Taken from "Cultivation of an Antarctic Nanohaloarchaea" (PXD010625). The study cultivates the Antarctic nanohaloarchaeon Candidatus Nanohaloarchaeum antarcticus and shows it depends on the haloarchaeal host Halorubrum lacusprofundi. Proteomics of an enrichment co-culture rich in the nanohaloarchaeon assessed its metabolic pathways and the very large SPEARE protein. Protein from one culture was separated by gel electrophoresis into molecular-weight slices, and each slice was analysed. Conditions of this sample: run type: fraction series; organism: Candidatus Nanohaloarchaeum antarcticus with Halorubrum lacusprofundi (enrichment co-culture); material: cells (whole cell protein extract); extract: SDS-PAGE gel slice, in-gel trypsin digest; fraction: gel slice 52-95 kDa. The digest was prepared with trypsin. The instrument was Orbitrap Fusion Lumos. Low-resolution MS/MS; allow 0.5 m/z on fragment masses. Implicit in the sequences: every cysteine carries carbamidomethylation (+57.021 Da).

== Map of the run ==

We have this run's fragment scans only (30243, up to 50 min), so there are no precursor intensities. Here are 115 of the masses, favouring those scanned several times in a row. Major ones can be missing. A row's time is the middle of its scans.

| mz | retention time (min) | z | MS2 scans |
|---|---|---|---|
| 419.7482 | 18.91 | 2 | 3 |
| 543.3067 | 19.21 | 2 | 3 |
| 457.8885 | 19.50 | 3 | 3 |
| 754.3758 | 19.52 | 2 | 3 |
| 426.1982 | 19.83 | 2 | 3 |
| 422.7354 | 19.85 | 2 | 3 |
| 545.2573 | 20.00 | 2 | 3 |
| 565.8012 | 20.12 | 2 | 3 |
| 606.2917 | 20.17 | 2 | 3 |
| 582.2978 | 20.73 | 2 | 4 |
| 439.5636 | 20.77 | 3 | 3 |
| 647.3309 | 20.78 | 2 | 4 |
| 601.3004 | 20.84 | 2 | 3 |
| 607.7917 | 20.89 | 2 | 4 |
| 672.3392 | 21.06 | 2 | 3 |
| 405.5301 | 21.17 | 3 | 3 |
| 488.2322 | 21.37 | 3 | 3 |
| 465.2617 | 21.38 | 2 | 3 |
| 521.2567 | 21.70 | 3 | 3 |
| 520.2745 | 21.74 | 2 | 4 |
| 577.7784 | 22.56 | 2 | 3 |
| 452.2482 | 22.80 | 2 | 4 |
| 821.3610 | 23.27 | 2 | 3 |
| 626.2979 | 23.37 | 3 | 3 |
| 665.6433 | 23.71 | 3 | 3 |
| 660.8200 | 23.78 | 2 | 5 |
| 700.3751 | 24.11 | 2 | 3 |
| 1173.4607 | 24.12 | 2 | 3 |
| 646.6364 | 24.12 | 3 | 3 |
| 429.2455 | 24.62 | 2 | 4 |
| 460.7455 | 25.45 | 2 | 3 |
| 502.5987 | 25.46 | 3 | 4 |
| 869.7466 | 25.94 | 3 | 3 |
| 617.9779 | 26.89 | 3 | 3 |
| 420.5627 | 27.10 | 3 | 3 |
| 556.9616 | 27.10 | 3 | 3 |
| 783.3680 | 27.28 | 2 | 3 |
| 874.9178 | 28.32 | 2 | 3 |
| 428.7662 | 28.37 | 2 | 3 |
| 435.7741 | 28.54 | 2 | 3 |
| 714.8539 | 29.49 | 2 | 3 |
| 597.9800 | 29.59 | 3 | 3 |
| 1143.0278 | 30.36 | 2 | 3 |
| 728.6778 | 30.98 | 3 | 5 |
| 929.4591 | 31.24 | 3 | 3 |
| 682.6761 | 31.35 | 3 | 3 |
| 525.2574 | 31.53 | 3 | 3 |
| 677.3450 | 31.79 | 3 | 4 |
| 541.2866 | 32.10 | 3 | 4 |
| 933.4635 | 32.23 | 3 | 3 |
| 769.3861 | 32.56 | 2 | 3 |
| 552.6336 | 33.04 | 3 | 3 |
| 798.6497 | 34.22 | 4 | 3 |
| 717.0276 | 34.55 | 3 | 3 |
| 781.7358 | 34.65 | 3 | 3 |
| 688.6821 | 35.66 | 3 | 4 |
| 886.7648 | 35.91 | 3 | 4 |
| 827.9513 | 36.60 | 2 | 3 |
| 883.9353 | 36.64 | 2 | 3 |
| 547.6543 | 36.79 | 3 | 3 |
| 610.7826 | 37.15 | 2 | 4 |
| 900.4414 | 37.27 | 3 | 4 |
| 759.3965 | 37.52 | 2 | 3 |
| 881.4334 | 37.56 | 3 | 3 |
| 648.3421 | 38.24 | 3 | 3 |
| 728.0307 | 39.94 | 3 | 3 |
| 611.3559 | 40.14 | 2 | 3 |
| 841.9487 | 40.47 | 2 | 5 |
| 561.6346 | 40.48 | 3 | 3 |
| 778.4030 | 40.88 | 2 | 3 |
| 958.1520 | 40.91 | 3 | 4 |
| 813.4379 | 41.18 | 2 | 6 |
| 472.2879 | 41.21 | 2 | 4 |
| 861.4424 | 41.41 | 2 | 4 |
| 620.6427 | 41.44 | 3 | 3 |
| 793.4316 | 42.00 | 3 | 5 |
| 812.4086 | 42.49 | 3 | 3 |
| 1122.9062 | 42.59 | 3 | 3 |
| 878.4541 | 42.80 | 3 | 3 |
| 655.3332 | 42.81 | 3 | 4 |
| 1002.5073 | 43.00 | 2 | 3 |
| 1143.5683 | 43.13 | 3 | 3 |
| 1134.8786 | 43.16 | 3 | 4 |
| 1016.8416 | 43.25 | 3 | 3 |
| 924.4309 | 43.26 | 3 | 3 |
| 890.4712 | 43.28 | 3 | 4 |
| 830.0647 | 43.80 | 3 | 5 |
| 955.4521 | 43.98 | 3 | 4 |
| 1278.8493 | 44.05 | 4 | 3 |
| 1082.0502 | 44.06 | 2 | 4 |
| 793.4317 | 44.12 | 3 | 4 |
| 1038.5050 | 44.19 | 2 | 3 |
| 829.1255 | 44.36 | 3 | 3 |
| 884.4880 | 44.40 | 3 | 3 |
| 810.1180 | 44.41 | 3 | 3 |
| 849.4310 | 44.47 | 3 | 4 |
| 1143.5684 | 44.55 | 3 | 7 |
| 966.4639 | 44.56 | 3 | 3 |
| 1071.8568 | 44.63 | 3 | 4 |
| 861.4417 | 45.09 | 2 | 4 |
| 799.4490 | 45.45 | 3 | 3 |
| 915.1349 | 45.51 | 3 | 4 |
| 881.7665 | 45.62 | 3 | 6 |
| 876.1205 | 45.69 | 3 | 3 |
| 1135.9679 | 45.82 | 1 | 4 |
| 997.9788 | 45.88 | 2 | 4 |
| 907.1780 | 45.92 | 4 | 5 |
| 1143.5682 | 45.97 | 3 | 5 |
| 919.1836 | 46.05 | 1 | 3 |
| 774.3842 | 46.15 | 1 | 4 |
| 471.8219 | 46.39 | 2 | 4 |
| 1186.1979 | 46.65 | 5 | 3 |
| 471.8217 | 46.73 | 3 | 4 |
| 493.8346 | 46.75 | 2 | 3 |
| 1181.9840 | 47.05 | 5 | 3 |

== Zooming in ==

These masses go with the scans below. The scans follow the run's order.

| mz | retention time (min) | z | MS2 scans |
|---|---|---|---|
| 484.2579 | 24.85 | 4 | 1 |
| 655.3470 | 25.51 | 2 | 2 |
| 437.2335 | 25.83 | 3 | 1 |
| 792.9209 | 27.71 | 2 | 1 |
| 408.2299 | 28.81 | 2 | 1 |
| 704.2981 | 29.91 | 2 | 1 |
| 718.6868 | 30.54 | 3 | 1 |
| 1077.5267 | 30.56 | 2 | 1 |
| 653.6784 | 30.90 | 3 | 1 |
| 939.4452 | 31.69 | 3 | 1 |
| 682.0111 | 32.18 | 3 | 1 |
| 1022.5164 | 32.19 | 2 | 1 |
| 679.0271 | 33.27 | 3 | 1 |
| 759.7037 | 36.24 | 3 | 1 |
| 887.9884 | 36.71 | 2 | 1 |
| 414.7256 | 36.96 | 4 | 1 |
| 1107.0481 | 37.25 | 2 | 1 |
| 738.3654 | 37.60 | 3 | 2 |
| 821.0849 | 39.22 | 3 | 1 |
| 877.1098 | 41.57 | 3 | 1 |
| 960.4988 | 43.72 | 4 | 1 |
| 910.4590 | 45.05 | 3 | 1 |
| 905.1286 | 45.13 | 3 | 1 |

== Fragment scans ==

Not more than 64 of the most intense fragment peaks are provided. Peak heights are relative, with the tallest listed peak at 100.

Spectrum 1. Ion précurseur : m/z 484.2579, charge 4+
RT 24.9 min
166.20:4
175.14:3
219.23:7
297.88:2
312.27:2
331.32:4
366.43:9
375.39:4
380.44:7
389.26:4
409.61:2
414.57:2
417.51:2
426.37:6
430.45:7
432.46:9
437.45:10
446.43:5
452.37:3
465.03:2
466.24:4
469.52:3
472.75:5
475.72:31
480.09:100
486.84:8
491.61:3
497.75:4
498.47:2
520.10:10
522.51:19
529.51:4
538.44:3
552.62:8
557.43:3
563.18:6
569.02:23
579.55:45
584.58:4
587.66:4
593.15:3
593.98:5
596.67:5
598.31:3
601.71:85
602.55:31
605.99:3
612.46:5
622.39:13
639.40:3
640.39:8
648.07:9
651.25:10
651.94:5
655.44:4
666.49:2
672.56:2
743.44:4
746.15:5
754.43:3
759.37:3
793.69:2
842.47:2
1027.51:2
ID: ETGRPVHNALVWQDRR (high, 99%)
Fragment assignments: {"y1+": 175.14, "y2+": 331.32, "y10+++": 432.46, "b8-H2O++": 437.45, "precursor-H2O++++": 480.09, "y8++": 522.51, "b10++": 538.44, "y14+++": 569.02, "y9++": 579.55, "b6-H2O+": 622.39, "b6+": 640.39, "y10++": 648.07, "y12++": 746.15, "b7-H2O+": 759.37, "y6-NH3+": 842.47}

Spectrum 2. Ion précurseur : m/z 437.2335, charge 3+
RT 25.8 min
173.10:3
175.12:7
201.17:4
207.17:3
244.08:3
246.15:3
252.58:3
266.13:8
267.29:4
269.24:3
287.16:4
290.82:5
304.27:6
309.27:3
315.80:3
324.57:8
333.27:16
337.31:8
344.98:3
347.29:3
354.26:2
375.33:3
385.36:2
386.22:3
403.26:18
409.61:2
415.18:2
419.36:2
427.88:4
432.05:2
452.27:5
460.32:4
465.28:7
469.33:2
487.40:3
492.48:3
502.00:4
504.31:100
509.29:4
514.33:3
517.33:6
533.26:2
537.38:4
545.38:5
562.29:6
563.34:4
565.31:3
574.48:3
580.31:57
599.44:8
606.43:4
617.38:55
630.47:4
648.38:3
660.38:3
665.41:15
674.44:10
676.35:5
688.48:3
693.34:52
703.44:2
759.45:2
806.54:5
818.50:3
ID: AGHAQDIITVER (high, 99%)
Fragment assignments: {"y1+": 175.12, "b3+": 266.13, "y2+": 304.27, "y3+": 403.26, "b5+": 465.28, "y4+": 504.31, "b6+": 580.31, "y5+": 617.38, "a7+": 665.41, "b7+": 693.34}

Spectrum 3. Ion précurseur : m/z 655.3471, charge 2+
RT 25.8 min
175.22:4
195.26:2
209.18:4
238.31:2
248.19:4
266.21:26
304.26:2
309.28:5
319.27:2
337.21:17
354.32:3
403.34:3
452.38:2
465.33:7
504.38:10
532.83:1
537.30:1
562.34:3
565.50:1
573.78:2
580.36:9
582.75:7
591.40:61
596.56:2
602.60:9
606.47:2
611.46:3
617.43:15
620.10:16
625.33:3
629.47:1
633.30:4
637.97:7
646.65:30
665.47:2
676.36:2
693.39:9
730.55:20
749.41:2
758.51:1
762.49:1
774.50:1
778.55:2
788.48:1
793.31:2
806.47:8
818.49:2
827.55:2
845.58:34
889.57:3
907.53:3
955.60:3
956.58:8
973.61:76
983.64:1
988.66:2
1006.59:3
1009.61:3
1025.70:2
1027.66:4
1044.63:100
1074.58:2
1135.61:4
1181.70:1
Same neutral mass as scan 2, in a different charge state and at about the same time. Shared peaks include scan 2's b5+, b6+, b7+, y1+, y2+, y3+, y4+ and y5+.
ID: AGHAQDIITVER (high, 99%)
Fragment assignments: {"y1+": 175.22, "b3-H2O+": 248.19, "b3+": 266.21, "y2+": 304.26, "a4+": 309.28, "b4+": 337.21, "y3+": 403.34, "b5+": 465.33, "y4+": 504.38, "b6-H2O+": 562.34, "b6+": 580.36, "y10++": 591.40, "y5+": 617.43, "y11++": 620.10, "precursor-H2O++": 646.65, "a7+": 665.47, "b7-NH3+": 676.36, "b7+": 693.39, "y6+": 730.55, "b8+": 806.47, "y7+": 845.58, "b9-H2O+": 889.57, "b9+": 907.53, "y8-H2O+": 955.60, "y8-NH3+": 956.58, "y8+": 973.61, "b10-H2O+": 988.66, "b10+": 1006.59, "y9-NH3+": 1027.66, "y9+": 1044.63, "b11+": 1135.61}

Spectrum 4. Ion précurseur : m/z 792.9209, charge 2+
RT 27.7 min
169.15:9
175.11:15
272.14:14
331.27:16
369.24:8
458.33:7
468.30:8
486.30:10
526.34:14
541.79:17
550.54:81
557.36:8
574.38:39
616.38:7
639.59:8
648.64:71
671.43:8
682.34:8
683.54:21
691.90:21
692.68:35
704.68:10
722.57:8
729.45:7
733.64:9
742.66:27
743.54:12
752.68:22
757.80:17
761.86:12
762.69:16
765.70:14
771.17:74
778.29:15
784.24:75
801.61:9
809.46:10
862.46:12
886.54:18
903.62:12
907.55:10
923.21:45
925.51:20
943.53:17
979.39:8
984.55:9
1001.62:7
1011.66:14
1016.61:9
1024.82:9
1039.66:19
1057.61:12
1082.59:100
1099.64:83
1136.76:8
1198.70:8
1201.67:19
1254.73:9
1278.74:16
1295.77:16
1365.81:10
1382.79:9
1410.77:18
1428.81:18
ID: TTSPVPVLTDNERR (high, 99%)
Fragment assignments: {"a2+ or y1+": 175.11, "b3-H2O+": 272.14, "y2+": 331.27, "b4-H2O+": 369.24, "a5+": 458.33, "b5-H2O+": 468.30, "b5+": 486.30, "y9++": 550.54, "y4-NH3+": 557.36, "y4+": 574.38, "y11-H2O++": 639.59, "y11++": 648.64, "y5-H2O+": 671.43, "b7+": 682.34, "y12++": 691.90, "y13++": 742.66, "precursor-H2O++": 784.24, "y7+": 903.62, "y8-H2O+": 984.55, "b10+": 1011.66, "y9-NH3+": 1082.59, "y9+": 1099.64, "y10+": 1198.70, "b12+": 1254.73, "y11-NH3+": 1278.74, "y11+": 1295.77, "y12-NH3+": 1365.81, "y12+": 1382.79, "b13+": 1410.77}

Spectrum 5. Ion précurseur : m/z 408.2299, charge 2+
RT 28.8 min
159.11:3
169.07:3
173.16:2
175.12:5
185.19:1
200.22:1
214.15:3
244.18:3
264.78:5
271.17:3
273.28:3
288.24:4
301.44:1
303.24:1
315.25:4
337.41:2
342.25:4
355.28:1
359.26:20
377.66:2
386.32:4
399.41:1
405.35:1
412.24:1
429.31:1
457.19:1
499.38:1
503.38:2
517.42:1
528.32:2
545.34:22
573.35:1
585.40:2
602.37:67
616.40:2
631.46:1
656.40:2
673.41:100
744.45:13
ID: AAAGWALR (high, 99%)
Fragment assignments: {"imm W": 159.11, "y1+": 175.12, "b3+": 214.15, "y4++": 273.28, "y2+": 288.24, "y3-NH3+": 342.25, "y3+": 359.26, "y4+": 545.34, "y5-NH3+": 585.40, "y5+": 602.37, "y6+": 673.41, "y7+": 744.45}

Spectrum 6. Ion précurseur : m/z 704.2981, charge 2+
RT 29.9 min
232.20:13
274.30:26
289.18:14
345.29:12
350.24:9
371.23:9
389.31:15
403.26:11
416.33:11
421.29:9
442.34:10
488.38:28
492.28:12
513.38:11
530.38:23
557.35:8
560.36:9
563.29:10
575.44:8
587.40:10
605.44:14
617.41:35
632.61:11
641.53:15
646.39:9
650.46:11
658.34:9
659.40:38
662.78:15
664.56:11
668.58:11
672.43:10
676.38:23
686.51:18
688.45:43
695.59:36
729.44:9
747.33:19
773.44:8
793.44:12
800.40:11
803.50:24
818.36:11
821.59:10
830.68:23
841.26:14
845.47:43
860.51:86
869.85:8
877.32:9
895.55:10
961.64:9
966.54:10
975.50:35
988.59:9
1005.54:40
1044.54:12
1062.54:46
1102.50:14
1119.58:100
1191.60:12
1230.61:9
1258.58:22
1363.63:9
ID: CQNCWENALGR (high, 99%)
Fragment assignments: {"y2+": 232.20, "b2+": 289.18, "y3+": 345.29, "b3+": 403.26, "y4+": 416.33, "y5-NH3+": 513.38, "y5+": 530.38, "y9++": 560.36, "b4+": 563.29, "y6+": 659.40, "precursor-H2O++": 695.59, "y7+": 845.47, "y8+": 1005.54, "y9-NH3+": 1102.50, "y9+": 1119.58, "y10-NH3+": 1230.61}

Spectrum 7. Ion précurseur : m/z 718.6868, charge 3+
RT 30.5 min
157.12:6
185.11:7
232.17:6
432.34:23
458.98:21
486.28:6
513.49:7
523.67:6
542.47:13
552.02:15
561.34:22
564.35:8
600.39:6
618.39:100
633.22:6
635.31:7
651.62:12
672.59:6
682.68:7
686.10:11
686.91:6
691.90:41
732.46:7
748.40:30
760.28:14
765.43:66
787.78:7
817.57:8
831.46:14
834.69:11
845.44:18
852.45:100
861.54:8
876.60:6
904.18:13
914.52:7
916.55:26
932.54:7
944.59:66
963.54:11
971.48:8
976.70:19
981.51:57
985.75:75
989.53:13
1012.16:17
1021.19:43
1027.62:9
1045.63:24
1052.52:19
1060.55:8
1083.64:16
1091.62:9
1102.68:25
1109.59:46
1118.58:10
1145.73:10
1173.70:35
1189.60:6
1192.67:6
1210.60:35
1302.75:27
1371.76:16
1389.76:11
ID: IAYERDPVTGAESFGETVGR (high, 99%)
Fragment assignments: {"b2+": 185.11, "y2+": 232.17, "y4+": 432.34, "b10++": 552.02, "y5+": 561.34, "y6-H2O+": 600.39, "y6+": 618.39, "b6+": 748.40, "y7+": 765.43, "a7+": 817.57, "b7+": 845.44, "y8+": 852.45, "y17++": 904.18, "a8+": 916.55, "b8+": 944.59, "y9-H2O+": 963.54, "y18-H2O++": 976.70, "y9+": 981.51, "y18++": 985.75, "y19-H2O++": 1012.16, "y19++": 1021.19, "b9-H2O+": 1027.62, "b9+": 1045.63, "y10+": 1052.52, "b10+": 1102.68, "y11+": 1109.59, "b11+": 1173.70, "y12-H2O+": 1192.67, "y12+": 1210.60, "b12+": 1302.75, "b13-H2O+": 1371.76, "b13+": 1389.76}

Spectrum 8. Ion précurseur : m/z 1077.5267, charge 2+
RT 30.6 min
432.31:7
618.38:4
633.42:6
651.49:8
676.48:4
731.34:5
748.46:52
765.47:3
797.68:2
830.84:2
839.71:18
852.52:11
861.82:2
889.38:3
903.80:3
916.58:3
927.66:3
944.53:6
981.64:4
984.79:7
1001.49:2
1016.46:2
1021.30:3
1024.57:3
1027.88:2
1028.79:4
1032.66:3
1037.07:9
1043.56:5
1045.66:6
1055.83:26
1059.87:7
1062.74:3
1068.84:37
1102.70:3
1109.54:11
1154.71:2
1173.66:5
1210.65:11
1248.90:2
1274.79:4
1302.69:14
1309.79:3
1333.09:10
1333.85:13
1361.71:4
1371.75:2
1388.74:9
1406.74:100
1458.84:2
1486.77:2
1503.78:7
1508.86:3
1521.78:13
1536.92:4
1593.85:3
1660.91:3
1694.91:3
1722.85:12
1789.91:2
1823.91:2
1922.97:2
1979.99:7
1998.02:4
The same neutral mass as scan 7, at another charge and at about the same time. Shared peaks include scan 7's b12+, y4+, y6+, y7+, y8+, y9+, y11+ and y12+.
ID: IAYERDPVTGAESFGETVGR (high, 99%)
Fragment assignments: {"y4+": 432.31, "y6+": 618.38, "b5+": 633.42, "b6-NH3+": 731.34, "b6+": 748.46, "y7+": 765.47, "y16++": 839.71, "y8+": 852.52, "a8+": 916.58, "b8-NH3+": 927.66, "b8+": 944.53, "y9+": 981.64, "b9+": 1045.66, "precursor-H2O++": 1068.84, "b10+": 1102.70, "y11+": 1109.54, "b11+": 1173.66, "y12+": 1210.65, "b12+": 1302.69, "y13+": 1309.79, "a13+": 1361.71, "b13-H2O+": 1371.75, "y14-H2O+": 1388.74, "y14+": 1406.74, "y15-H2O+": 1503.78, "a14+": 1508.86, "y15+": 1521.78, "b14+": 1536.92, "b15+": 1593.85, "y16-NH3+": 1660.91, "a16+": 1694.91, "b16+": 1722.85, "y17-NH3+": 1789.91, "b17+": 1823.91, "b18+": 1922.97, "b19+": 1979.99}

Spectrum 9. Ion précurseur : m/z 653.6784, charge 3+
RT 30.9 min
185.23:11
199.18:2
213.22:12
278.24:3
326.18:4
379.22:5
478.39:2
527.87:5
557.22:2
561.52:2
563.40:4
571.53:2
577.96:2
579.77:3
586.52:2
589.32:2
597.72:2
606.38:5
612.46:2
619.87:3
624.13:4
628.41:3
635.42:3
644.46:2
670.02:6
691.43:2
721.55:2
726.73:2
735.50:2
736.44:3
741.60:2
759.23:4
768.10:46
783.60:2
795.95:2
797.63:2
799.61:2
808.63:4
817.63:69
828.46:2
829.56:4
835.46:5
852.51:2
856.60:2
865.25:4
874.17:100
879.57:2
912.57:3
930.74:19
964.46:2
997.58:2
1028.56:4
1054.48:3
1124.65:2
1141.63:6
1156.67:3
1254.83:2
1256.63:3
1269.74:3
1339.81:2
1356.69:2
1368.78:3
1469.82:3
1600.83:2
ID: none found

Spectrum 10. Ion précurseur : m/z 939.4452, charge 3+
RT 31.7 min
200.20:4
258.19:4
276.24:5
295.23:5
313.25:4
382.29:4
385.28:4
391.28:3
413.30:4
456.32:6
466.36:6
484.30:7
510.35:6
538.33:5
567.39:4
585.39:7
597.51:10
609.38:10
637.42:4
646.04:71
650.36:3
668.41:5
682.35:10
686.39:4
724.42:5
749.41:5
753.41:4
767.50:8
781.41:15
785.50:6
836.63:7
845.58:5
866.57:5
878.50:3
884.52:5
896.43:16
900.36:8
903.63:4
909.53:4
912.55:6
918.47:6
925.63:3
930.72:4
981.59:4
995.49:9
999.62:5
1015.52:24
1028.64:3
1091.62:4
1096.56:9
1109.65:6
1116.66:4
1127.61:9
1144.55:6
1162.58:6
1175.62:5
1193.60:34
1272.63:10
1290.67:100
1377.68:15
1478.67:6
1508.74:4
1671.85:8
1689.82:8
ID: GAAAGGVTTVVDQPNTSPPTVDGDAFDEK (high, 99%)
Fragment assignments: {"b3+": 200.20, "y2-H2O+": 258.19, "y2+": 276.24, "b6+": 385.28, "y3+": 391.28, "a7+": 456.32, "b7-H2O+": 466.36, "b7+": 484.30, "y4+": 538.33, "b8-H2O+": 567.39, "b8+": 585.39, "y11++": 597.51, "y5+": 609.38, "y12++": 646.04, "b9-H2O+": 668.41, "b9+": 686.39, "y6+": 724.42, "b10-H2O+": 767.50, "y7+": 781.41, "b10+": 785.50, "y16++": 845.58, "b11-H2O+": 866.57, "y8-H2O+": 878.50, "b11+": 884.52, "y8+": 896.43, "y17++": 909.53, "b12-H2O+": 981.59, "y9+": 995.49, "b12+": 999.62, "y10+": 1096.56, "b13-H2O+": 1109.65, "y21++": 1116.66, "b13+": 1127.61, "y11-H2O+": 1175.62, "y11+": 1193.60, "y12-H2O+": 1272.63, "y12+": 1290.67, "y13+": 1377.68, "y14+": 1478.67, "y16-H2O+": 1671.85, "y16+": 1689.82}

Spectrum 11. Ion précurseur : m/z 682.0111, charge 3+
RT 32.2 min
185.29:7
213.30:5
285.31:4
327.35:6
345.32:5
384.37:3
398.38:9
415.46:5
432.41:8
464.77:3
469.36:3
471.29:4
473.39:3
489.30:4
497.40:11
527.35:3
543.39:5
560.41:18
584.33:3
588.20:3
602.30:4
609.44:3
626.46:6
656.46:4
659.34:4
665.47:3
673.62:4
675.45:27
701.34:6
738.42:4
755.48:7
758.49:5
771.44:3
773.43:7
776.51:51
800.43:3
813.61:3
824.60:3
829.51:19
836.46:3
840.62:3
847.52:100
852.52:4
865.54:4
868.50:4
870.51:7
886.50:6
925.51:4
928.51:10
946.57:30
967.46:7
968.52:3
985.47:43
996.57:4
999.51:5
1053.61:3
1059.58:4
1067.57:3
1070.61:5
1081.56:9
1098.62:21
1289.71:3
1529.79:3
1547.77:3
ID: VLNAVEEDDLVATDQSGIR (high, 99%)
Fragment assignments: {"a2+": 185.29, "b2+": 213.30, "y3+": 345.32, "b4+": 398.38, "y4+": 432.41, "a5+": 469.36, "b5+": 497.40, "y5-NH3+": 543.39, "y5+": 560.41, "b6-NH3+": 609.44, "b6+": 626.46, "y6+": 675.45, "b7-NH3+": 738.42, "b7+": 755.48, "y7-H2O+": 758.49, "y7+": 776.51, "y8-H2O+": 829.51, "y8+": 847.52, "b8-H2O+": 852.52, "b8+": 870.51, "y9-H2O+": 928.51, "y9+": 946.57, "b9+": 985.47, "y10+": 1059.58, "b10-NH3+": 1081.56, "b10+": 1098.62, "y12+": 1289.71, "y14-H2O+": 1529.79, "y14+": 1547.77}

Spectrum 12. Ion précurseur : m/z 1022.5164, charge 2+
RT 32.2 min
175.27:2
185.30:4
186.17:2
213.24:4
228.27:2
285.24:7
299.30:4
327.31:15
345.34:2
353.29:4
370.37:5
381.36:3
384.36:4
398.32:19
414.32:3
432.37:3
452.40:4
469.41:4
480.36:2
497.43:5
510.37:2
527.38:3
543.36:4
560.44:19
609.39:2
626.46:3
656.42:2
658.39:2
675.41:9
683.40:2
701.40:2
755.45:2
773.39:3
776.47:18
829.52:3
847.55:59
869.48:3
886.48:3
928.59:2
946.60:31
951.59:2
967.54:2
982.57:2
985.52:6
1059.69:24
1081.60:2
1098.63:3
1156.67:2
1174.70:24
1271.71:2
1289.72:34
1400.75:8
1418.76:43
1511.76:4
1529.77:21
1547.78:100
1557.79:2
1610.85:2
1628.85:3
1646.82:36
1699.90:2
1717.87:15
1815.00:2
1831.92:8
The same neutral mass as scan 11, in a different charge state and at about the same time. Shared peaks include scan 11's y5+, y6+, y7+, y8+, y9+, y10+, y12+ and y14+.
ID: VLNAVEEDDLVATDQSGIR (high, 99%)
Fragment assignments: {"y1+": 175.27, "a2+": 185.30, "b2+": 213.24, "a3+": 299.30, "b3+": 327.31, "y3+": 345.34, "a4+": 370.37, "b4-NH3+": 381.36, "b4+": 398.32, "y4-H2O+": 414.32, "y4+": 432.37, "a5+": 469.41, "b5-NH3+": 480.36, "b5+": 497.43, "y5-NH3+": 543.36, "y5+": 560.44, "b6-NH3+": 609.39, "b6+": 626.46, "y6-NH3+": 658.39, "y6+": 675.41, "b7+": 755.45, "y7+": 776.47, "y8-H2O+": 829.52, "y8+": 847.55, "y9-H2O+": 928.59, "y9+": 946.60, "b9-H2O+": 967.54, "b9+": 985.52, "y10+": 1059.69, "b10-NH3+": 1081.60, "b10+": 1098.63, "y11-H2O+": 1156.67, "y11+": 1174.70, "y12-H2O+": 1271.71, "y12+": 1289.72, "y13-H2O+": 1400.75, "y13+": 1418.76, "y14-H2O+": 1529.77, "y14+": 1547.78, "y15-H2O+": 1628.85, "y15+": 1646.82, "y16+": 1717.87, "y17-NH3+": 1815.00, "y17+": 1831.92}

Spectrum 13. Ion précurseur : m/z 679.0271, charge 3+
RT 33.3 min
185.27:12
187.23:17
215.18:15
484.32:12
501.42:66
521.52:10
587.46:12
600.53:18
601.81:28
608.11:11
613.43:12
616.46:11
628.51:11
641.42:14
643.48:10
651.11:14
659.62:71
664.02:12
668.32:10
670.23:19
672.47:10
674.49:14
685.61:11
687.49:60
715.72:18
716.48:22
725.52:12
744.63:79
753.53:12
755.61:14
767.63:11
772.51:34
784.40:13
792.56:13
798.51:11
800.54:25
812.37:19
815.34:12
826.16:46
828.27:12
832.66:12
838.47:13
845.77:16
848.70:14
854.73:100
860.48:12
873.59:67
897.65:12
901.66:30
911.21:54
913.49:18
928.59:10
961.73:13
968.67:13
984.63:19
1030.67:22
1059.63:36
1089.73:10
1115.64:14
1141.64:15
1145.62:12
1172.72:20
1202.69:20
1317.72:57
ID: LTLGYGLN(deam)GDETISVPTKR (high, 99%)
Fragment assignments: {"a2+": 187.23, "b2+": 215.18, "y4-NH3+": 484.32, "y4+": 501.42, "b6-H2O+": 587.46, "y5+": 600.53, "y12++": 659.62, "y6+": 687.49, "y14++": 744.63, "y7+": 800.54, "y15++": 826.16, "y16++": 854.73, "y8+": 901.66, "y17++": 911.21, "y18++": 961.73, "y9+": 1030.67, "y10+": 1145.62, "y11+": 1202.69, "y12+": 1317.72}

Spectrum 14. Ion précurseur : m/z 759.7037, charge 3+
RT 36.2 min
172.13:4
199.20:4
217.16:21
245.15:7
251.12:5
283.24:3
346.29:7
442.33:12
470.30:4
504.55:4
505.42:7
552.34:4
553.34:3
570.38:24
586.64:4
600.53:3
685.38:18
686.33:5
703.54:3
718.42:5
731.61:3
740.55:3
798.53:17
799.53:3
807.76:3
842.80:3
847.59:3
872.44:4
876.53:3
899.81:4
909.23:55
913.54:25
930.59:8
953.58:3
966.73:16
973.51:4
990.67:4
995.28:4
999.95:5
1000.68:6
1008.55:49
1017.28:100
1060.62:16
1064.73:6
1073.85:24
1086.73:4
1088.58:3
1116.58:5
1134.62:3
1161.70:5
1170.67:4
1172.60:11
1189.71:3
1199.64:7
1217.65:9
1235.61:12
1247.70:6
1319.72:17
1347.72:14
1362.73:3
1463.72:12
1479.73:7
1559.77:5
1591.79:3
ID: MLTDTRPDWTFDLDQPGIR (high, 99%)
Fragment assignments: {"a2+": 217.16, "b2+": 245.15, "b3+": 346.29, "y4+": 442.33, "y5-H2O+": 552.34, "y5+": 570.38, "y6+": 685.38, "y6+ iso1": 686.33, "b6+": 718.42, "b12++": 740.55, "y7+": 798.53, "y7+ iso1": 799.53, "y15++": 909.23, "y8+": 913.54, "b8+": 930.59, "y16++": 966.73, "y17++": 1017.28, "y9+": 1060.62, "y18-H2O++": 1064.73, "y18++": 1073.85, "b9+": 1116.58, "y10+": 1161.70, "b10-H2O+": 1199.64, "b10+": 1217.65, "y11+": 1347.72, "b12+": 1479.73, "y13+": 1559.77}

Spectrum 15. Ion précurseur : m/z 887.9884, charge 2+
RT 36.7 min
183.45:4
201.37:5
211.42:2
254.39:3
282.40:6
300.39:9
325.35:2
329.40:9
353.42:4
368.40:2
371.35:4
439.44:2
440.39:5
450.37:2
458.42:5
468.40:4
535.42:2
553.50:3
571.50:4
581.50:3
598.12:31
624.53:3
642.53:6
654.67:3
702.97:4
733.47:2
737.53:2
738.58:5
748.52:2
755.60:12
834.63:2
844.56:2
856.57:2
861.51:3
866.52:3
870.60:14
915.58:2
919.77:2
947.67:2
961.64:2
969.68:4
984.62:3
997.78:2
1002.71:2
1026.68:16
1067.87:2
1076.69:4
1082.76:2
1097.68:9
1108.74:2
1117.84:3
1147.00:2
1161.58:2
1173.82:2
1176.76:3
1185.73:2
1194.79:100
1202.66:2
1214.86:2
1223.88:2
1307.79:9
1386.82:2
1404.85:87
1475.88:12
ID: EAVAPLPAGVDLAIEPGR (high, 99%)
Fragment assignments: {"b2+": 201.37, "b3-H2O+": 282.40, "b3+": 300.39, "y3+": 329.40, "b4-H2O+": 353.42, "b4+": 371.35, "b5-H2O+": 450.37, "y4+": 458.42, "b5+": 468.40, "y5+": 571.50, "b6+": 581.50, "y12++": 598.12, "y6-H2O+": 624.53, "y6+": 642.53, "y13++": 654.67, "y14++": 702.97, "y7-H2O+": 737.53, "y7+": 755.60, "y8+": 870.60, "y9+": 969.68, "b11-H2O+": 1002.71, "y10+": 1026.68, "y11+": 1097.68, "y12-H2O+": 1176.76, "y12+": 1194.79, "y13+": 1307.79, "y14+": 1404.85, "y15+": 1475.88}

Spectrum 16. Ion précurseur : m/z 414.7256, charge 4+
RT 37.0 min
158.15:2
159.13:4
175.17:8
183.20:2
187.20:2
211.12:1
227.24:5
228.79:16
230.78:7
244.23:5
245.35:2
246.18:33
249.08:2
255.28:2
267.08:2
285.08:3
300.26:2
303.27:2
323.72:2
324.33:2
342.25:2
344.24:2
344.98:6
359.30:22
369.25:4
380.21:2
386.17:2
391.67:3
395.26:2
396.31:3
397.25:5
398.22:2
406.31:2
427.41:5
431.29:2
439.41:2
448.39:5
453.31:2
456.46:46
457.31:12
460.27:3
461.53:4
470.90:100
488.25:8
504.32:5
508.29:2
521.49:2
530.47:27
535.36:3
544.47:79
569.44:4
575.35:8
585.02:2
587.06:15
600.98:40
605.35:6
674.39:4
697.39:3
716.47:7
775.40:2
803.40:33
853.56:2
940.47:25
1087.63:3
ID: SRPFWEHFLPIAR (high, 99%)
Fragment assignments: {"y1-NH3+": 158.15, "imm W": 159.13, "y1+": 175.17, "b2-NH3+": 227.24, "y4++": 228.79, "b2+": 244.23, "y2+": 246.18, "y3-NH3+": 342.25, "y3+": 359.30, "y7++": 427.41, "y4+": 456.46, "y4+ iso1": 457.31, "a4+": 460.27, "b7++": 470.90, "b4+": 488.25, "b8++": 544.47, "y5+": 569.44, "y9++": 585.02, "b9++": 600.98, "b5+": 674.39, "y6+": 716.47, "b6+": 803.40, "y7+": 853.56, "b7+": 940.47, "b8+": 1087.63}

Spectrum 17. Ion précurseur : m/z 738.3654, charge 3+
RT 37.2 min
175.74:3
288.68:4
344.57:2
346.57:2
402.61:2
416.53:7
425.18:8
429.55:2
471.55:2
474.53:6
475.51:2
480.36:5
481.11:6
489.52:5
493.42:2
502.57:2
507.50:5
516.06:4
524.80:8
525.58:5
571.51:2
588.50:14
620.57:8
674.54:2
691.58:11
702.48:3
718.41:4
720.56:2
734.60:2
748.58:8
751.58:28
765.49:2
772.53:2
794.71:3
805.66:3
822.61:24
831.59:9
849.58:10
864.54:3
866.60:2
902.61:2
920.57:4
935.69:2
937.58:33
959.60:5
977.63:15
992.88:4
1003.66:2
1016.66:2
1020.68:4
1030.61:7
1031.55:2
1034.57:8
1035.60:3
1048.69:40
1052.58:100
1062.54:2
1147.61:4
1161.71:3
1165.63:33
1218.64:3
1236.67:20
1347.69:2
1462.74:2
ID: KFACLAGTQAIDDAYNWIR (high, 99%)
Fragment assignments: {"y3+": 474.53, "y3+ iso1": 475.51, "b9-H2O++": 480.36, "b4+": 507.50, "y4-NH3+": 571.51, "y4+": 588.50, "b5+": 620.57, "b6+": 691.58, "a7+": 720.56, "y5-NH3+": 734.60, "b7+": 748.58, "y5+": 751.58, "y6+": 822.61, "b8-H2O+": 831.59, "b8+": 849.58, "y7-NH3+": 920.57, "y7+": 937.58, "b9-H2O+": 959.60, "b9+": 977.63, "b10+": 1048.69, "y8+": 1052.58, "b11+": 1161.71, "y9+": 1165.63, "y10+": 1236.67, "b14+": 1462.74}

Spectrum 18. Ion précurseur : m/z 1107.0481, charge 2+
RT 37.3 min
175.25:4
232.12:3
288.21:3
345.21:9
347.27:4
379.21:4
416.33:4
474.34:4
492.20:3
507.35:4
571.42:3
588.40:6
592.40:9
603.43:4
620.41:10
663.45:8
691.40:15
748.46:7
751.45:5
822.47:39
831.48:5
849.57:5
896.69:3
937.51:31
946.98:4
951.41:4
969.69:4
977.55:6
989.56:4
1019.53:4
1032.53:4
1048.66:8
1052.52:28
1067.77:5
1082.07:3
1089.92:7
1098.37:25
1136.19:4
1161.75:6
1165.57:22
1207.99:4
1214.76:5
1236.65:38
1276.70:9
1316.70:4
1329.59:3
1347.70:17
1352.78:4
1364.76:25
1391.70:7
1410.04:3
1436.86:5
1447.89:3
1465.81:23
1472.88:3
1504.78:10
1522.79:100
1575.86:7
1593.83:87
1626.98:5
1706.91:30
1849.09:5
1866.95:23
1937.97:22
The same neutral mass as scan 17, at another charge and at about the same time. Shared peaks include scan 17's y3+, y4+, y5+, y6+, y7+, y8+, y9+ and y10+.
ID: KFACLAGTQAIDDAYNWIR (high, 99%)
Fragment assignments: {"y1+": 175.25, "y2+": 288.21, "b3+": 347.27, "y3+": 474.34, "b4+": 507.35, "y4-NH3+": 571.42, "y4+": 588.40, "a5+": 592.40, "b5-NH3+": 603.43, "b5+": 620.41, "a6+": 663.45, "b6+": 691.40, "b7+": 748.46, "y5+": 751.45, "y6+": 822.47, "b8-H2O+": 831.48, "b8+": 849.57, "y7+": 937.51, "y17++": 969.69, "b9+": 977.55, "b10+": 1048.66, "y8+": 1052.52, "precursor-H2O++": 1098.37, "b11+": 1161.75, "y9+": 1165.57, "y10+": 1236.65, "b12+": 1276.70, "y11-NH3+": 1347.70, "y11+": 1364.76, "b13+": 1391.70, "y12-H2O+": 1447.89, "y12+": 1465.81, "y13-H2O+": 1504.78, "y13+": 1522.79, "y14-H2O+": 1575.86, "y14+": 1593.83, "y15+": 1706.91, "y16+": 1866.95, "y17+": 1937.97}

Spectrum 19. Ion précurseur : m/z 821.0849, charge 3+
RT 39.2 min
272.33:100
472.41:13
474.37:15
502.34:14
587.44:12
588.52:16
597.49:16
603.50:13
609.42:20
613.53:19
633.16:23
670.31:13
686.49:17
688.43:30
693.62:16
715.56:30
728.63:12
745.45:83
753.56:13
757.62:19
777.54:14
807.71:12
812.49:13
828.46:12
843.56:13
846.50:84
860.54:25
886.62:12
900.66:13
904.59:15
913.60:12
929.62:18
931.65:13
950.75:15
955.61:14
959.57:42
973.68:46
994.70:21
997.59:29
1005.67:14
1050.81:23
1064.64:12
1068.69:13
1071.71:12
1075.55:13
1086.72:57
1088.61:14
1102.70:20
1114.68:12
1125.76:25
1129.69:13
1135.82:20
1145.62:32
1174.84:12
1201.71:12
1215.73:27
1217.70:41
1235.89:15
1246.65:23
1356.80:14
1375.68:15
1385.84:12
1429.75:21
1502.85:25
ID: LSTSTIKELIETGELTGWDDPR (high, 99%)
Fragment assignments: {"y2+": 272.33, "b5-H2O+": 472.41, "y4+": 502.34, "b6+": 603.50, "y5+": 688.43, "y6+": 745.45, "y7-H2O+": 828.46, "b8-NH3+": 843.56, "y7+": 846.50, "b8+": 860.54, "b9-H2O+": 955.61, "y8+": 959.57, "b9+": 973.68, "b10-H2O+": 1068.69, "b10+": 1086.72, "y9+": 1088.61, "y10+": 1145.62, "y21++": 1174.84, "b11+": 1215.73, "y11+": 1246.65, "y12+": 1375.68, "b14+": 1502.85}

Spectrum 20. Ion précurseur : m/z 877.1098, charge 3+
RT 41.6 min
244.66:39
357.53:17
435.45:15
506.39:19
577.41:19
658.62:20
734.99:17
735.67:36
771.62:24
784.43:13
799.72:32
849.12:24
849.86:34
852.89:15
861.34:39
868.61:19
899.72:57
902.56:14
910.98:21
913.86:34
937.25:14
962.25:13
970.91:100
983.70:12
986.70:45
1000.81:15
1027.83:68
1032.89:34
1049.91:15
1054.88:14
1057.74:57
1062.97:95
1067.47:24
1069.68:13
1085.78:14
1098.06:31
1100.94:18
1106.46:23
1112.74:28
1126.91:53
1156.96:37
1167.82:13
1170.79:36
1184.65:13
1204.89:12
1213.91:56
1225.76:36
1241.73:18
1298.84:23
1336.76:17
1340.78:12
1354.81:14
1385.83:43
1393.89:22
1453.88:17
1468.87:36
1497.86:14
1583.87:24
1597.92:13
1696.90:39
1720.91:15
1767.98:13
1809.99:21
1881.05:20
ID: DDFGAALNEVEPSAMREVLVELPK (high, 99%)
Fragment assignments: {"y3+": 357.53, "b4+": 435.45, "b5+": 506.39, "b6+": 577.41, "y13++": 734.99, "y14++": 799.72, "y15++": 849.12, "y16++": 913.86, "y17++": 970.91, "y19++": 1062.97, "y20++": 1098.06, "y21++": 1126.91, "y10+": 1213.91, "y13+": 1468.87, "y14+": 1597.92, "y15+": 1696.90}

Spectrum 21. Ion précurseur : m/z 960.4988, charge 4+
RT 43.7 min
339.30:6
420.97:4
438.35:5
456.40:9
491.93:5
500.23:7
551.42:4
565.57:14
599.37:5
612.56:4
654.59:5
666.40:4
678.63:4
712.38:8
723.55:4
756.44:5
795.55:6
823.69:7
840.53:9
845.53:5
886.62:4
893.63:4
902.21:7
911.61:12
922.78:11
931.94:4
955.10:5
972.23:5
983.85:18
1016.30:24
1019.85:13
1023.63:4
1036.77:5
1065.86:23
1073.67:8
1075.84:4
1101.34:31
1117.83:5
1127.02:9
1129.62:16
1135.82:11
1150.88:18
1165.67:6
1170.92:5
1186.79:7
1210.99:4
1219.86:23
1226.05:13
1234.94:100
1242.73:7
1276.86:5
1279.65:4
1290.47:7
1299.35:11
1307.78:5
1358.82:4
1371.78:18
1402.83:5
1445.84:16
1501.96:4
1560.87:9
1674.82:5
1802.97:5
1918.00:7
ID: KQNEVLQAAM(ox)LEPAVAVLDEIDSGLDIDRLQDVSK (high, 99%)
Fragment assignments: {"b7++": 420.97, "b8++": 456.40, "b9++": 491.93, "b4+": 500.23, "b10++": 565.57, "b5+": 599.37, "b6+": 712.38, "y13++": 723.55, "b7+": 840.53, "y7+": 845.53, "b8-H2O+": 893.63, "y16++": 902.21, "b8+": 911.61, "y18++": 1016.30, "y19++": 1065.86, "y9+": 1073.67, "y20++": 1101.34, "b10+": 1129.62, "y21++": 1150.88, "y23++": 1234.94, "b11+": 1242.73, "y24++": 1299.35, "y12+": 1358.82, "b12+": 1371.78, "y13+": 1445.84, "y14+": 1560.87, "y16+": 1802.97, "y17+": 1918.00}

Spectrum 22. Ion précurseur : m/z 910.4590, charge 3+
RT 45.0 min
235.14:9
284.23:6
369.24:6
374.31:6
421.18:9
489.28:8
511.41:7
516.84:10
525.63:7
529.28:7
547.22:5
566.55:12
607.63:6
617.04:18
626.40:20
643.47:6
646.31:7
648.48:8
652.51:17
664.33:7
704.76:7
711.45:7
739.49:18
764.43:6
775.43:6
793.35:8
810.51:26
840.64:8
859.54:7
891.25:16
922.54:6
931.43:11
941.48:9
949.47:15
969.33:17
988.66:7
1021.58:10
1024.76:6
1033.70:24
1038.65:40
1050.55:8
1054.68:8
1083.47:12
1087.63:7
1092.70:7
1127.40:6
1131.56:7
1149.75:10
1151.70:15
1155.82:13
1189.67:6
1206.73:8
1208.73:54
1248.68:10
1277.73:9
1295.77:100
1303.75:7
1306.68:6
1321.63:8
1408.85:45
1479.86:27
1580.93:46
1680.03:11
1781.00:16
ID: M(ox)SGEGSVEGVTVTAISGIEVALHDVAGK (high, 99%)
Fragment assignments: {"b2+": 235.14, "y4+": 374.31, "b4+": 421.18, "y5+": 489.28, "b6-H2O+": 547.22, "y6+": 626.40, "b7-H2O+": 646.31, "y13++": 648.48, "b14-H2O++": 652.51, "b7+": 664.33, "y7+": 739.49, "b8-H2O+": 775.43, "b8+": 793.35, "y8+": 810.51, "y17++": 840.64, "y18++": 891.25, "b10-H2O+": 931.43, "b10+": 949.47, "y20++": 969.33, "y10-NH3+": 1021.58, "y21-H2O++": 1024.76, "y21++": 1033.70, "y10+": 1038.65, "b11+": 1050.55, "y22++": 1083.47, "b12-H2O+": 1131.56, "y11+": 1151.70, "y12+": 1208.73, "y13-H2O+": 1277.73, "y13+": 1295.77, "b14+": 1321.63, "y14+": 1408.85, "y15+": 1479.86, "y16+": 1580.93, "y17+": 1680.03, "y18+": 1781.00}

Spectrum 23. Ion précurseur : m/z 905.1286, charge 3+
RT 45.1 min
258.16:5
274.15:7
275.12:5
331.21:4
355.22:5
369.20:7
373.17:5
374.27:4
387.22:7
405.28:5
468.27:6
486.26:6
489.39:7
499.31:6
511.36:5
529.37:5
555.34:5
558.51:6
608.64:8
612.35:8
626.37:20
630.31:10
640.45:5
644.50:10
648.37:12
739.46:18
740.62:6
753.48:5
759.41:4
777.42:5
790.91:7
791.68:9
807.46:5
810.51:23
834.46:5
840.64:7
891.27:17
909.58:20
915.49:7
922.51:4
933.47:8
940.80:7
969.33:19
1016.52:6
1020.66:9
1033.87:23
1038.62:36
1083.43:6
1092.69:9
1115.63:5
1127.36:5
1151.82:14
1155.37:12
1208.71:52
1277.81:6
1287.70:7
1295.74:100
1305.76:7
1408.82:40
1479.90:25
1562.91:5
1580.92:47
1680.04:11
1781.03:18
Relative to scan 22, this peptide measures about 15.99 Da lighter. The peaks in common include that scan's y16+, y17+, y17++, y18+, y18++, y20++, y21++ and y22++. Moved by the same mass: scan 22's b4+ to 405.28, b7+ to 648.37, b8+ to 777.42, b10+ to 933.47, b14+ to 1305.76.
ID: MSGEGSVEGVTVTAISGIEVALHDVAGK (high, 99%)
Fragment assignments: {"b4-H2O+": 387.22, "b4+": 405.28, "y5+": 489.39, "y6+": 626.37, "b7-H2O+": 630.31, "b14-H2O++": 644.50, "b7+": 648.37, "y7+": 739.46, "b16++": 753.48, "b8-H2O+": 759.41, "b8+": 777.42, "y16++": 790.91, "y8+": 810.51, "b9+": 834.46, "y17++": 840.64, "y18++": 891.27, "y9+": 909.58, "b10-H2O+": 915.49, "b10+": 933.47, "y19++": 940.80, "y20++": 969.33, "b11-H2O+": 1016.52, "y10-H2O+": 1020.66, "y21++": 1033.87, "y10+": 1038.62, "y22++": 1083.43, "b12-H2O+": 1115.63, "y11+": 1151.82, "y24++": 1155.37, "y12+": 1208.71, "y13-H2O+": 1277.81, "b14-H2O+": 1287.70, "y13+": 1295.74, "b14+": 1305.76, "y14+": 1408.82, "y15+": 1479.90, "y16+": 1580.92, "y17+": 1680.04, "y18+": 1781.03}

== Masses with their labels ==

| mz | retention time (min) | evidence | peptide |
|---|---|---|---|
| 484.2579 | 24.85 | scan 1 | ETGRPVHNALVWQDRR |
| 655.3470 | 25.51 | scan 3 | AGHAQDIITVER |
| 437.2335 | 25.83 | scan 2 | AGHAQDIITVER |
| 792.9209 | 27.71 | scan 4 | TTSPVPVLTDNERR |
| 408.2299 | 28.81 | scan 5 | AAAGWALR |
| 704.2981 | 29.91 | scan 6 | CQNCWENALGR |
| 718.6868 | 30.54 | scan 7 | IAYERDPVTGAESFGETVGR |
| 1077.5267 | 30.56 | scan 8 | IAYERDPVTGAESFGETVGR |
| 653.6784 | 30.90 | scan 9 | no label |
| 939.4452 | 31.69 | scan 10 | GAAAGGVTTVVDQPNTSPPTVDGDAFDEK |
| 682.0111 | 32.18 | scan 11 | VLNAVEEDDLVATDQSGIR |
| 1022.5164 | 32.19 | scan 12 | VLNAVEEDDLVATDQSGIR |
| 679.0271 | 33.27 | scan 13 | LTLGYGLN(deam)GDETISVPTKR |
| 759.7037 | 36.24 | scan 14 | MLTDTRPDWTFDLDQPGIR |
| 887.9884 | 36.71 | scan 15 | EAVAPLPAGVDLAIEPGR |
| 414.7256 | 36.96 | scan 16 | SRPFWEHFLPIAR |
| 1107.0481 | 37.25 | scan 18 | KFACLAGTQAIDDAYNWIR |
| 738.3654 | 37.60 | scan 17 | KFACLAGTQAIDDAYNWIR |
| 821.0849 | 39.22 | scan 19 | LSTSTIKELIETGELTGWDDPR |
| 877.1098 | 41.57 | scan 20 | DDFGAALNEVEPSAMREVLVELPK |
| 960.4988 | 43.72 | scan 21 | KQNEVLQAAM(ox)LEPAVAVLDEIDSGLDIDRLQDVSK |
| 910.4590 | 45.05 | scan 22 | M(ox)SGEGSVEGVTVTAISGIEVALHDVAGK |
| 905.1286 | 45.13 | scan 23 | MSGEGSVEGVTVTAISGIEVALHDVAGK |